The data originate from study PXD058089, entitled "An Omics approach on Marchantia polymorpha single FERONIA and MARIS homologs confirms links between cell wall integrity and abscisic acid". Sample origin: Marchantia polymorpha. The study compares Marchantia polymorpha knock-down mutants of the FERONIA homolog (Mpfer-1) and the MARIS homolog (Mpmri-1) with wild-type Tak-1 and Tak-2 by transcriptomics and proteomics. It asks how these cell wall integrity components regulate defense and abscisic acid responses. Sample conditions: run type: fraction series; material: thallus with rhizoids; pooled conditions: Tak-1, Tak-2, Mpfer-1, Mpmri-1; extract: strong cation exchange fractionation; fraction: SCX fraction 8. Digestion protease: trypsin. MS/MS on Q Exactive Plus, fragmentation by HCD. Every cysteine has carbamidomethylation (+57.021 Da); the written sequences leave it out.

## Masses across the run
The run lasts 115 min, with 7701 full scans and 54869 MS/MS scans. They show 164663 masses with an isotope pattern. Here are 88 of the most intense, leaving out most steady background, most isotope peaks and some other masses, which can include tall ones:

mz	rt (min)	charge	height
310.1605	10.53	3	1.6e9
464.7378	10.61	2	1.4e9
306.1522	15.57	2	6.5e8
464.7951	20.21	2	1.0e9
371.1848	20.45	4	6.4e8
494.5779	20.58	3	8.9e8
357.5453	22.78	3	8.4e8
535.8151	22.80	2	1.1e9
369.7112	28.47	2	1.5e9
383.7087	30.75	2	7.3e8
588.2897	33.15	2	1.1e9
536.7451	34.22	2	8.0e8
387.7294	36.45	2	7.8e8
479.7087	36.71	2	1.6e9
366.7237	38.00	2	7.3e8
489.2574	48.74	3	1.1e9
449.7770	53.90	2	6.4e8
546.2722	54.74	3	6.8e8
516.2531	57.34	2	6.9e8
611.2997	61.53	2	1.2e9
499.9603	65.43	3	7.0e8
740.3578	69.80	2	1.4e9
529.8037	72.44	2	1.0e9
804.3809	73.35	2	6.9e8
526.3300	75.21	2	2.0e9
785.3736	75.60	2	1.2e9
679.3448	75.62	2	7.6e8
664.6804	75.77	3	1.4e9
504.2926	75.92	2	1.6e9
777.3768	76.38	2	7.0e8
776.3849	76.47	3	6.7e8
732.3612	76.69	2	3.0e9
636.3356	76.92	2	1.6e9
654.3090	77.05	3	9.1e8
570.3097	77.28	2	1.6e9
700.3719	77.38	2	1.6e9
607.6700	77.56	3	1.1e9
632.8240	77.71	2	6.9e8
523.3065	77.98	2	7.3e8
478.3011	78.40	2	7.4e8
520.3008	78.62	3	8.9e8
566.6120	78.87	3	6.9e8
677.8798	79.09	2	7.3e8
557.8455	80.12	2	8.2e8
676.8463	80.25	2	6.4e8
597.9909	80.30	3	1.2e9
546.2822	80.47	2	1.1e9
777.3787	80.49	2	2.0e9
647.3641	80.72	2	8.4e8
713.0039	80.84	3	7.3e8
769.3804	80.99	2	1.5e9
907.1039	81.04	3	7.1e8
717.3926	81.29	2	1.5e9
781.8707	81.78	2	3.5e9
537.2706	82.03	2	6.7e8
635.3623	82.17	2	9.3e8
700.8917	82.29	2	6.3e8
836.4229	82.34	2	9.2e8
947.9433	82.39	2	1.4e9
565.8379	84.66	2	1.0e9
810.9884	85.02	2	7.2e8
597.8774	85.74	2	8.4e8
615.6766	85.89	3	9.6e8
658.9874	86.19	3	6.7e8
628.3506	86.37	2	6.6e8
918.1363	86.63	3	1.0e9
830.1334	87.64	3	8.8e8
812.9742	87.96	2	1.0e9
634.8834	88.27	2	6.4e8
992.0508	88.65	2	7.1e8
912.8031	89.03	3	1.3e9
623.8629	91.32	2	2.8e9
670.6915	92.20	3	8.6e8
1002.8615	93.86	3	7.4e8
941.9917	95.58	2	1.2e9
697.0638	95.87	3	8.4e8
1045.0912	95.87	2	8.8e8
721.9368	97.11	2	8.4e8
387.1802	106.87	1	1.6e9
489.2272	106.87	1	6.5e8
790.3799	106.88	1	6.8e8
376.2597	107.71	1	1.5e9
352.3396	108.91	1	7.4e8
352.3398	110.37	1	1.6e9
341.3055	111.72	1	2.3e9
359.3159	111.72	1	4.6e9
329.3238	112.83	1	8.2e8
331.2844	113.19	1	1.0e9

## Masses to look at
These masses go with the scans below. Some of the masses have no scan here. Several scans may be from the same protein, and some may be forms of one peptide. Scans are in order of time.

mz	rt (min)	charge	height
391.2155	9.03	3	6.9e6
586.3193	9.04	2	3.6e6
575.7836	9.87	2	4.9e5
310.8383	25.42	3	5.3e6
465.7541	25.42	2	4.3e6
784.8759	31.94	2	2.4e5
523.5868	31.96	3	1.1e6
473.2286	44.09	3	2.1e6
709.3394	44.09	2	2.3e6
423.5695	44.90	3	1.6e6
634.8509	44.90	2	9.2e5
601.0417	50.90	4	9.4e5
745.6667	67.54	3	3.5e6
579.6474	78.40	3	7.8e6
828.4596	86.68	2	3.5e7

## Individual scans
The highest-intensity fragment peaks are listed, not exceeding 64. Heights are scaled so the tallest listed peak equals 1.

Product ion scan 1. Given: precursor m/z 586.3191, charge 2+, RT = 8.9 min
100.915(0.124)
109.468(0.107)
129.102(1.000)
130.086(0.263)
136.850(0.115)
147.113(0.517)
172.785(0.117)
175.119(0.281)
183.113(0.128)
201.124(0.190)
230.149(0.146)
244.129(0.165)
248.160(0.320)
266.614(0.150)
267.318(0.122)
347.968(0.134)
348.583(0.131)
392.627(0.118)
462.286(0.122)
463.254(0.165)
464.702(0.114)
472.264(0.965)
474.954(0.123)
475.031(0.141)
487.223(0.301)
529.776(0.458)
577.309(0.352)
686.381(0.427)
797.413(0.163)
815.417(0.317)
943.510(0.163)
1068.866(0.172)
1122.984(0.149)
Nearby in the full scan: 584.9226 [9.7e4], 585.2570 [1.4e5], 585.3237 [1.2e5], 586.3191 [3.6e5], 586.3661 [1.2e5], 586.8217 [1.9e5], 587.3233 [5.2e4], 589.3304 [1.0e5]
Top candidate: LDKEHSTLTK
How sure: 99%
Fragment matches: 147.113 is y1; 248.160 is y2; 462.286 is y4; 686.381 is y6; 815.417 is y7; 943.510 is y8; 472.264 is y8 2+; 529.776 is y9 2+; 129.102 is y1-H2O; 130.086 is y1-NH3; 230.149 is y2-H2O; 797.413 is y7-H2O; 463.254 is y8-H2O 2+; 201.124 is a2; 577.309 is precursor-H2O 2+; 244.129 is int DK

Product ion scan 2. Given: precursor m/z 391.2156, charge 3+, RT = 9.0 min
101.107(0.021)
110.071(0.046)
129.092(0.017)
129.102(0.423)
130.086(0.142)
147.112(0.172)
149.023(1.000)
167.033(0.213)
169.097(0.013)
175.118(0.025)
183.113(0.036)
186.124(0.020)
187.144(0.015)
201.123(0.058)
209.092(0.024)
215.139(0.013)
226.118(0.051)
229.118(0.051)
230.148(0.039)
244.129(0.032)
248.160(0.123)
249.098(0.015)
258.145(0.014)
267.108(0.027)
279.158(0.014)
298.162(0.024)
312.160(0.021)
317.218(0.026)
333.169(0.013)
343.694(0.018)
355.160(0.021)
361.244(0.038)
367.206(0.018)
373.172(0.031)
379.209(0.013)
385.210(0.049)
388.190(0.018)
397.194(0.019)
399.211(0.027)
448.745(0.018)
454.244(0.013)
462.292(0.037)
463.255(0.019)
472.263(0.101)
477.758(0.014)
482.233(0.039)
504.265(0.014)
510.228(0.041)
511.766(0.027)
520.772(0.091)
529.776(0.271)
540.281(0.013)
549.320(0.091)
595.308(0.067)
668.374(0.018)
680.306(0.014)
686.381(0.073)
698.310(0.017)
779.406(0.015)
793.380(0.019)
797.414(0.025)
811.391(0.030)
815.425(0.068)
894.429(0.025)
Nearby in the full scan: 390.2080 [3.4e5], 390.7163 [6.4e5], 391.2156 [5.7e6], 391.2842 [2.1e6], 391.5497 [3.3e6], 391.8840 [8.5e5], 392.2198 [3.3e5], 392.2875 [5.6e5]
The same neutral mass as scan 1, in a different charge state and at about the same time. The peaks in common include that scan's y1, y2, y4, y6, y7, y8 2+ and y9 2+.
Top candidate: LDKEHSTLTK
How sure: 99%
Fragment matches: 147.112 is y1; 248.160 is y2; 361.244 is y3; 462.292 is y4; 549.320 is y5; 686.381 is y6; 343.694 is y6 2+; 815.425 is y7; 472.263 is y8 2+; 529.776 is y9 2+; 229.118 is b2; 312.160 is b5 2+; 811.391 is b7; 129.102 is y1-H2O; 130.086 is y1-NH3; 230.148 is y2-H2O; 668.374 is y6-H2O; 797.414 is y7-H2O; 399.211 is y7-H2O 2+; 463.255 is y8-H2O 2+; 520.772 is y9-H2O 2+; 793.380 is b7-H2O; 397.194 is b7-H2O 2+; 504.265 is b9-H2O 2+; 201.123 is a2; 385.210 is precursor-H2O 3+; 187.144 is int TL-CO; 215.139 is int TL; 244.129 is int DK; 249.098 is int EH-H2O; 258.145 is int KE; 267.108 is int EH; 355.160 is int DKE-H2O; 373.172 is int DKE; 482.233 is int KEHS; 510.228 is int DKEH; 101.107 is immonium K; 110.071 is immonium H

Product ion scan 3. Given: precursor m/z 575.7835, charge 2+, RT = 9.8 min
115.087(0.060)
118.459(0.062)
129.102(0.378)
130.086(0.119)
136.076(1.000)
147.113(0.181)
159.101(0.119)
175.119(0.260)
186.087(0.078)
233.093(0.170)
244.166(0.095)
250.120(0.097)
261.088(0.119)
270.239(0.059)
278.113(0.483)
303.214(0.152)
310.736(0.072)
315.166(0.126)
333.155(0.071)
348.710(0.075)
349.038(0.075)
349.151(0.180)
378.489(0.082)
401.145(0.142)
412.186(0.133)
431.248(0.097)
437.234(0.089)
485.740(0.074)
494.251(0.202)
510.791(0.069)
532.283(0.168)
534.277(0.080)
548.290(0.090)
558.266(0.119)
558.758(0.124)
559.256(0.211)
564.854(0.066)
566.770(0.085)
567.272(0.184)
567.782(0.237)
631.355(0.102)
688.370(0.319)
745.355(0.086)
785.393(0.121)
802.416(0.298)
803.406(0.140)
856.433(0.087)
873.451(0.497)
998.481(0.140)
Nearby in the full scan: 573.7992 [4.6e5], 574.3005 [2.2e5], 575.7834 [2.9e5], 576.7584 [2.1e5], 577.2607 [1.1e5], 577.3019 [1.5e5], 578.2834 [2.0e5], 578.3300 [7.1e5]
Top candidate: YNANGVNDRK
How sure: 99%
Fragment matches: 147.113 is y1; 303.214 is y2; 532.283 is y4; 631.355 is y5; 688.370 is y6; 802.416 is y7; 873.451 is y8; 437.234 is y8 2+; 494.251 is y9 2+; 278.113 is b2; 349.151 is b3; 129.102 is y1-H2O; 130.086 is y1-NH3; 785.393 is y7-NH3; 856.433 is y8-NH3; 485.740 is y9-NH3 2+; 261.088 is b2-NH3; 250.120 is a2; 566.770 is precursor-H2O 2+; 567.272 is precursor-NH3 2+; 186.087 is int NA; 136.076 is immonium Y

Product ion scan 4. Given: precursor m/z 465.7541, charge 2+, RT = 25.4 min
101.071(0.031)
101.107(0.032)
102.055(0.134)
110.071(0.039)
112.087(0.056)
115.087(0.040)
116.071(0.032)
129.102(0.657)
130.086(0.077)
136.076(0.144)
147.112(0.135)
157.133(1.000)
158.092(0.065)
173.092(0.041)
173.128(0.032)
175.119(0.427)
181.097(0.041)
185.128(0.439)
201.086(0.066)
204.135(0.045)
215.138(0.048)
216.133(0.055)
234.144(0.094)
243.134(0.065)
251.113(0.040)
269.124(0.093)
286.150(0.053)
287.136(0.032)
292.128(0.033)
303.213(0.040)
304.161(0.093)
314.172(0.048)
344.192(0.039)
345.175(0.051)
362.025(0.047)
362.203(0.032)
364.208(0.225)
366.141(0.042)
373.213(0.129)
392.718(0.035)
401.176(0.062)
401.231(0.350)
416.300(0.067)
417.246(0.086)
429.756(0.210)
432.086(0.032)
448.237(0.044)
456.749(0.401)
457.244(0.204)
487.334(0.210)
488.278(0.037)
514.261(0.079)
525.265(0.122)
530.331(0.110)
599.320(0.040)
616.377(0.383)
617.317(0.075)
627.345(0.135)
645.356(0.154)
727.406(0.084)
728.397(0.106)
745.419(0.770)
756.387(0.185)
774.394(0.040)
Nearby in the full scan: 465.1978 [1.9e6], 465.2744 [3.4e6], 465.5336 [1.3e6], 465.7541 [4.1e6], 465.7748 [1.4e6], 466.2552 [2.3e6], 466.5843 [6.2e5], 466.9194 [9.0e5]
Top candidate: ERDLLER
How sure: 98%
Fragment matches: 175.119 is y1; 304.161 is y2; 417.246 is y3; 530.331 is y4; 645.356 is y5; 401.231 is y6 2+; 286.150 is b2; 401.176 is b3; 514.261 is b4; 627.345 is b5; 314.172 is b5 2+; 756.387 is b6; 158.092 is y1-NH3; 287.136 is y2-NH3; 392.718 is y6-NH3 2+; 269.124 is b2-NH3; 102.055 is a1; 728.397 is a6; 456.749 is precursor-H2O 2+; 457.244 is precursor-NH3 2+; 112.087 is immonium R-NH3

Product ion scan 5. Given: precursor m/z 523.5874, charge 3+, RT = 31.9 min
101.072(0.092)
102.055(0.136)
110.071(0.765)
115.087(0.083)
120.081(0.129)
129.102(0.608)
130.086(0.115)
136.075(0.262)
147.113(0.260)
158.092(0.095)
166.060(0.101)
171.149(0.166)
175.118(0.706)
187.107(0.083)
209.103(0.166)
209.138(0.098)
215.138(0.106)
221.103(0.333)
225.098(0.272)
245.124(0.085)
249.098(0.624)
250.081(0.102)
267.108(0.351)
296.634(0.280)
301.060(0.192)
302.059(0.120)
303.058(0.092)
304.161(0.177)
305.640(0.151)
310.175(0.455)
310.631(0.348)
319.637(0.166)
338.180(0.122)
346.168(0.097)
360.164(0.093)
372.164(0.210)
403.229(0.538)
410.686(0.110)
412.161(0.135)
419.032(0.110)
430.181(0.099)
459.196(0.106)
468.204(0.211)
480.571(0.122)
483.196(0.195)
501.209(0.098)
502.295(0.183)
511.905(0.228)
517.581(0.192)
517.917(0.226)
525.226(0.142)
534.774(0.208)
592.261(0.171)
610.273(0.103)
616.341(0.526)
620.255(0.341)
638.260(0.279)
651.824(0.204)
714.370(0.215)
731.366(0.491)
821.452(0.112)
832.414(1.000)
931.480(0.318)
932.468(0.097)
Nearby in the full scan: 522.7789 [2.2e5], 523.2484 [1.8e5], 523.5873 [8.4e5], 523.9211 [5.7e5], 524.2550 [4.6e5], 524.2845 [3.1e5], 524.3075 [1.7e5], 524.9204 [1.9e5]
Top candidate: EHYAHVTDNVVER
How sure: 99%
Fragment matches: 175.118 is y1; 304.161 is y2; 403.229 is y3; 502.295 is y4; 616.341 is y5; 731.366 is y6; 832.414 is y7; 931.480 is y8; 534.774 is y9 2+; 651.824 is y11 2+; 480.571 is y12 3+; 267.108 is b2; 501.209 is b4; 319.637 is b5 2+; 158.092 is y1-NH3; 249.098 is b2-H2O; 412.161 is b3-H2O; 483.196 is b4-H2O; 620.255 is b5-H2O; 310.631 is b5-H2O 2+; 360.164 is b6-H2O 2+; 410.686 is b7-H2O 2+; 468.204 is b8-H2O 2+; 525.226 is b9-H2O 2+; 102.055 is a1; 517.581 is precursor-H2O 3+; 209.103 is int AH; 338.180 is int HVT; 372.164 is int HYA; 110.071 is immonium H; 136.075 is immonium Y; 517.917 is precursor-H2O 3+ iso1

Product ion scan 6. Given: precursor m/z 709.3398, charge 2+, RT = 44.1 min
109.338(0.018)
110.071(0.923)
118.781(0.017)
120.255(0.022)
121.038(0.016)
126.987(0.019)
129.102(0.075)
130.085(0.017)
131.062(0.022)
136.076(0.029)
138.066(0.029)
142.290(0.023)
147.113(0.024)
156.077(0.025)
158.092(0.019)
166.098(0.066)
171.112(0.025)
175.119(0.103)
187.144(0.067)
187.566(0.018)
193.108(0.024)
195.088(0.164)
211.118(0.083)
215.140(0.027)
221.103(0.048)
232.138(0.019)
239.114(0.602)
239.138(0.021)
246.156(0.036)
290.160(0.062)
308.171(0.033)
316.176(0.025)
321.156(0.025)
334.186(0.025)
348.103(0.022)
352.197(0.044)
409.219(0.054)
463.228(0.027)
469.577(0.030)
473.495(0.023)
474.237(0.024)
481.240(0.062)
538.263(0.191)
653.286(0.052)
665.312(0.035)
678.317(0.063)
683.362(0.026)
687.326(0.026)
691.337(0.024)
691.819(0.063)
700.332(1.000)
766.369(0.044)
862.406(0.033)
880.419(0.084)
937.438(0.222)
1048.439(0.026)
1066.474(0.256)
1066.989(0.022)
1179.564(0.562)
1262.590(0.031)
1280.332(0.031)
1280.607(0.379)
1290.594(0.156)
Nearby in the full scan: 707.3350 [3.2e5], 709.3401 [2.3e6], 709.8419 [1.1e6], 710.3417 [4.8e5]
Top candidate: HTLEGNIDEAYR
How sure: 99%
Fragment matches: 175.119 is y1; 409.219 is y3; 653.286 is y5; 766.369 is y6; 937.438 is y8; 1066.474 is y9; 1179.564 is y10; 1280.607 is y11; 239.114 is b2; 352.197 is b3; 481.240 is b4; 538.263 is b5; 880.419 is b8; 158.092 is y1-NH3; 321.156 is y2-NH3; 1262.590 is y11-H2O; 221.103 is b2-H2O; 334.186 is b3-H2O; 463.228 is b4-H2O; 862.406 is b8-H2O; 211.118 is a2; 700.332 is precursor-H2O 2+; 187.144 is int TL-CO; 215.140 is int TL; 110.071 is immonium H; 136.076 is immonium Y

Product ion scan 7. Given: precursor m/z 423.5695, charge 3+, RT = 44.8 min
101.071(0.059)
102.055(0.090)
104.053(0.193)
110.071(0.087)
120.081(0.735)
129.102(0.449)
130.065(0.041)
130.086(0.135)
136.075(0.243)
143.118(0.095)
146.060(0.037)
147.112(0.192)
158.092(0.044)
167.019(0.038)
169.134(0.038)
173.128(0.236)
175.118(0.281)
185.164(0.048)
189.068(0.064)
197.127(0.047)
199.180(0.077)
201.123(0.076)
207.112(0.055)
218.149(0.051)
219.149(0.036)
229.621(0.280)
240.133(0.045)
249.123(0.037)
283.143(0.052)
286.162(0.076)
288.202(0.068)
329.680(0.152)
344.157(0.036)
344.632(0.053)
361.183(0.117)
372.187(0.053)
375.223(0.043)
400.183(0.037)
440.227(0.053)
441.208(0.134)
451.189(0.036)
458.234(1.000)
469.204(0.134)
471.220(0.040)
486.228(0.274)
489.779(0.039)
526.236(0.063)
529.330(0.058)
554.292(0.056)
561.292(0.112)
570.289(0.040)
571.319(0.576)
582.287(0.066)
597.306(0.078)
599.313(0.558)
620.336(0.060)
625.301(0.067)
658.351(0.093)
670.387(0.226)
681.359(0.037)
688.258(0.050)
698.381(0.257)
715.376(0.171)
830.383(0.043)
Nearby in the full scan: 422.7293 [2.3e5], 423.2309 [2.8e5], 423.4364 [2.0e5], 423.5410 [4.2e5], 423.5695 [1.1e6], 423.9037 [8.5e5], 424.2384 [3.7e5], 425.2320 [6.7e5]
Top candidate: KAGDNIVLPGER
How sure: 99%
Fragment matches: 175.118 is y1; 361.183 is y3; 458.234 is y4; 229.621 is y4 2+; 571.319 is y5; 286.162 is y5 2+; 670.387 is y6; 372.187 is b4; 486.228 is b5; 599.313 is b6; 698.381 is b7; 158.092 is y1-NH3; 344.157 is y3-NH3; 440.227 is y4-H2O; 441.208 is y4-NH3; 554.292 is y5-NH3; 240.133 is b3-NH3; 120.081 is b3-H2O 2+; 469.204 is b5-NH3; 582.287 is b6-NH3; 681.359 is b7-NH3; 400.183 is int GDNI; 102.055 is immonium E

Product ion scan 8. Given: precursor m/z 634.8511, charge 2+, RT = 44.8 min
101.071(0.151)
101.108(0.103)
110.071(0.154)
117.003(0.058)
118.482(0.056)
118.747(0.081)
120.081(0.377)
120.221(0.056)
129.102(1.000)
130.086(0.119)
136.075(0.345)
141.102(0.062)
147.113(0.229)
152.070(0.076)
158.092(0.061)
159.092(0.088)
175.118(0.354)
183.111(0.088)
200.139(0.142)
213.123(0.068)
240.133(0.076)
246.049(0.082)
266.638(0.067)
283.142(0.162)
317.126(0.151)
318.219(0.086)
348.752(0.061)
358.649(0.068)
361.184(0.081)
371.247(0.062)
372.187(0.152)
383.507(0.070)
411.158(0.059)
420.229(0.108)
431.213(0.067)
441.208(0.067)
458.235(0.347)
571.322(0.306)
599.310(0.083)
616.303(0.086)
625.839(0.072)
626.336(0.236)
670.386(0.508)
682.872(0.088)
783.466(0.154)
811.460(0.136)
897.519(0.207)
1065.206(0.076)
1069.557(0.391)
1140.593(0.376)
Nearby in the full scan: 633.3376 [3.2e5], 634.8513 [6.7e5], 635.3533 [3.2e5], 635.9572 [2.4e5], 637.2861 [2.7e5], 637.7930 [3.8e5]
The same neutral mass as scan 7, at another charge and at about the same time. The peaks in common include scan 7's b4, b6, y1, y3, y4, y5 and y6.
Top candidate: KAGDNIVLPGER
How sure: 99%
Fragment matches: 175.118 is y1; 361.184 is y3; 458.235 is y4; 571.322 is y5; 670.386 is y6; 783.466 is y7; 897.519 is y8; 1069.557 is y10; 1140.593 is y11; 200.139 is b2; 372.187 is b4; 599.310 is b6; 811.460 is b8; 158.092 is y1-NH3; 441.208 is y4-NH3; 183.111 is b2-NH3; 240.133 is b3-NH3; 101.108 is a1; 625.839 is precursor-H2O 2+; 626.336 is precursor-NH3 2+

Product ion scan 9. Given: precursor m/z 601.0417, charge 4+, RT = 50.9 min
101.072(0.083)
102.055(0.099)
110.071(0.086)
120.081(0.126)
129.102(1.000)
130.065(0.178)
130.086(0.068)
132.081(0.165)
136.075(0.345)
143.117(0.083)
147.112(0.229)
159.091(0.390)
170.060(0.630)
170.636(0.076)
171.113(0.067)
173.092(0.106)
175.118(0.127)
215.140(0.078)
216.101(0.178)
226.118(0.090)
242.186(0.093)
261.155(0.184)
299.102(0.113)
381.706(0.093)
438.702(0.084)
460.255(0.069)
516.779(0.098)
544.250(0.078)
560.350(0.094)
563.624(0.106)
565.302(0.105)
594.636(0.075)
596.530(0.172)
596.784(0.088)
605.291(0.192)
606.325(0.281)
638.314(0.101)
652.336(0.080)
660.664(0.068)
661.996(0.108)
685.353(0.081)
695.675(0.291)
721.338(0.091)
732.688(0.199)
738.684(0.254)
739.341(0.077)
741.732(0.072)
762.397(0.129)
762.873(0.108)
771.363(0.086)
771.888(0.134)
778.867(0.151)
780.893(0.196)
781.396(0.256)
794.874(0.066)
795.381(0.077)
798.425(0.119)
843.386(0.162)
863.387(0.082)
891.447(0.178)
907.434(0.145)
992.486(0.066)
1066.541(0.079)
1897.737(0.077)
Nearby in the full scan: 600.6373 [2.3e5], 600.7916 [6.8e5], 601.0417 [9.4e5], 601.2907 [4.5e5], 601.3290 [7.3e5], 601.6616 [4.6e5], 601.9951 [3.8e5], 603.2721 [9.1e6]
Top candidate: WETAVKEDDDNRPEGLQGVNK selected as M+1
How sure: 99%
Fragment matches: 147.112 is y1; 261.155 is y2; 606.325 is y11 2+; 907.434 is y16 2+; 605.291 is y16 3+; 638.314 is y17 3+; 992.486 is y18 2+; 661.996 is y18 3+; 695.675 is y19 3+; 738.684 is y20 3+; 129.102 is y1-H2O; 130.086 is y1-NH3; 596.530 is precursor-NH3 4+; 101.072 is immonium Q; 102.055 is immonium E; 159.091 is immonium W; 596.784 is precursor-NH3 4+ iso1

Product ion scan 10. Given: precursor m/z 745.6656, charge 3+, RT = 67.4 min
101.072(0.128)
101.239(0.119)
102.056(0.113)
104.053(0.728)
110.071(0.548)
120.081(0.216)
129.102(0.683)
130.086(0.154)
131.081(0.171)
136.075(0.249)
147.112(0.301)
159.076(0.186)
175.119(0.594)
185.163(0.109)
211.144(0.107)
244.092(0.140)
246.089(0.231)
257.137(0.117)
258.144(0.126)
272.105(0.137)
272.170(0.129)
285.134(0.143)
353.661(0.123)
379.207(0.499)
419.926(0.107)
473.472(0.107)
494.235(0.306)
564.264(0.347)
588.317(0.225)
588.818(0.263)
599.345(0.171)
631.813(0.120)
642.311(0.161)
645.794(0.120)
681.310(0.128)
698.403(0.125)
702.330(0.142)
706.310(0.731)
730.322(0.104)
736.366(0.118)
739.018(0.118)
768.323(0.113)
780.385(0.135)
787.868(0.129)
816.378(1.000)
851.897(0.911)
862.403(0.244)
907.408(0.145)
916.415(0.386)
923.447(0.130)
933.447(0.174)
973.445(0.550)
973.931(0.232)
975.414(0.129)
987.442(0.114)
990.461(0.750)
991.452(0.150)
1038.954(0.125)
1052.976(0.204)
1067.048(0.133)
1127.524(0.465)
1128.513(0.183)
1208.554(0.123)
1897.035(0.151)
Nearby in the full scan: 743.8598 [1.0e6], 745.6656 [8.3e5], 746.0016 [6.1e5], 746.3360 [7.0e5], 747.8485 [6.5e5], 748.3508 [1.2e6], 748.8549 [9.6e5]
Top candidate: GTMNEAGGNLYHGAGVPDDGFR
How sure: 99%
Fragment matches: 175.119 is y1; 379.207 is y3; 494.235 is y4; 706.310 is y6; 353.661 is y6 2+; 862.403 is y8; 933.447 is y9; 990.461 is y10; 1127.524 is y11; 564.264 is y11 2+; 645.794 is y12 2+; 702.330 is y13 2+; 787.868 is y15 2+; 816.378 is y16 2+; 851.897 is y17 2+; 916.415 is y18 2+; 973.445 is y19 2+; 1038.954 is y20 2+; 159.076 is b2; 907.408 is y18-H2O 2+; 272.105 is b3-H2O; 131.081 is a2; 244.092 is int NE; 246.089 is int MN; 102.056 is immonium E; 104.053 is immonium M; 110.071 is immonium H; 120.081 is immonium F; 136.075 is immonium Y

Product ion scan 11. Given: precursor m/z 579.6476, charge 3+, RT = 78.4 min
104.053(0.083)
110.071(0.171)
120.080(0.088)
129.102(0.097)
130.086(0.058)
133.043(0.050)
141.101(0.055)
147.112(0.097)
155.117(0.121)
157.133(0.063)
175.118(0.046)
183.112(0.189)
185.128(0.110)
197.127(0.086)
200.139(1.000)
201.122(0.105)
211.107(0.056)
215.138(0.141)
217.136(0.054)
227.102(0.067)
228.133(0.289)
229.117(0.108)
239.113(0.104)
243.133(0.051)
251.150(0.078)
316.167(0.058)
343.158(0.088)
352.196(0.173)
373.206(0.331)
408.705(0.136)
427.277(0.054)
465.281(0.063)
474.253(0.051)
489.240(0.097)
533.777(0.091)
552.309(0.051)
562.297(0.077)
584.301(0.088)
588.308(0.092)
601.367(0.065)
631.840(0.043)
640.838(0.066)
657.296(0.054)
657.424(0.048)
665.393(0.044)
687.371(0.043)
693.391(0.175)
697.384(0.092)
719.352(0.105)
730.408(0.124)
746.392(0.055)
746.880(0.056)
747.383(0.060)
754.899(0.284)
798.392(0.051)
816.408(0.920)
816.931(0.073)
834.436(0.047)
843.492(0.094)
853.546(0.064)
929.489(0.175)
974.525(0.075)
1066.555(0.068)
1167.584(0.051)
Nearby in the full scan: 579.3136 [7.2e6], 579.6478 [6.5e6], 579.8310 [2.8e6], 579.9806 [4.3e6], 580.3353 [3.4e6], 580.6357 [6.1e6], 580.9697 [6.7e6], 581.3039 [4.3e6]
Top candidate: NLDLLTHLPGSTTPEK selected as M+1
How sure: 99%
Fragment matches: 147.112 is y1; 373.206 is y3; 474.253 is y4; 719.352 is y7; 816.408 is y8; 408.705 is y8 2+; 929.489 is y9; 1066.555 is y10; 533.777 is y10 2+; 1167.584 is y11; 584.301 is y11 2+; 640.838 is y12 2+; 697.384 is y13 2+; 754.899 is y14 2+; 228.133 is b2; 343.158 is b3; 631.840 is b12 2+; 129.102 is y1-H2O; 130.086 is y1-NH3; 229.117 is y4-NH3 2+; 798.392 is y8-H2O; 746.392 is y14-NH3 2+; 211.107 is b2-NH3; 200.139 is a2; 197.127 is int LT-H2O; 215.138 is int LT; 227.102 is int PE; 239.113 is int TH; 251.150 is int HL; 352.196 is int LTH; 465.281 is int LLTH; 110.071 is immonium H

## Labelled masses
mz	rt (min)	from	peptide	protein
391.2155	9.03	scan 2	LDKEHSTLTK	1-phosphatidylinositol-3-phosphate 5-kinase (A0A176VZV8)
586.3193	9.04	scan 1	LDKEHSTLTK	1-phosphatidylinositol-3-phosphate 5-kinase (A0A176VZV8)
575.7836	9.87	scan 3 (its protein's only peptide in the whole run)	YNANGVNDRK	Phosphate-induced protein 1 (A0A176WJN8) (rests on one peptide)
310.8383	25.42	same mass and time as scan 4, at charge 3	ERDLLER	1-phosphatidylinositol-3-phosphate 5-kinase (A0A176VZV8)
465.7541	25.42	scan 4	ERDLLER	1-phosphatidylinositol-3-phosphate 5-kinase (A0A176VZV8)
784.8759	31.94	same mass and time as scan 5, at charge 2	EHYAHVTDNVVER	1-phosphatidylinositol-3-phosphate 5-kinase (A0A176VZV8)
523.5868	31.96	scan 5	EHYAHVTDNVVER	1-phosphatidylinositol-3-phosphate 5-kinase (A0A176VZV8)
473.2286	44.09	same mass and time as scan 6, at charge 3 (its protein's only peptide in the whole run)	HTLEGNIDEAYR	AAA+ ATPase domain-containing protein (A0A176WAJ0) (rests on one peptide)
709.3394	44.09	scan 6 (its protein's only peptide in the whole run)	HTLEGNIDEAYR	AAA+ ATPase domain-containing protein (A0A176WAJ0) (rests on one peptide)
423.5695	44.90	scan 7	KAGDNIVLPGER	1-phosphatidylinositol-3-phosphate 5-kinase (A0A176VZV8)
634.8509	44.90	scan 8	KAGDNIVLPGER	1-phosphatidylinositol-3-phosphate 5-kinase (A0A176VZV8)
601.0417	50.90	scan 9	WETAVKEDDDNRPEGLQGVNK selected as M+1	Uncharacterized protein (A0A176WE89)
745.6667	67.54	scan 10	GTMNEAGGNLYHGAGVPDDGFR	1-phosphatidylinositol-3-phosphate 5-kinase (A0A176VZV8)
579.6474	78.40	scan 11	NLDLLTHLPGSTTPEK selected as M+1	1-phosphatidylinositol-3-phosphate 5-kinase (A0A176VZV8)
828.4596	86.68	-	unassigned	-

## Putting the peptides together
- Scans 1, 2, 4, 5, 7, 8, 10 and 11: 6 peptides of 1-phosphatidylinositol-3-phosphate 5-kinase (AXG93_4324s1170, A0A176VZV8). These scans cover residues 838-859, 963-974, 1286-1295, 1442-1457, 1550-1562 and 1570-1576 of its 1945 residues.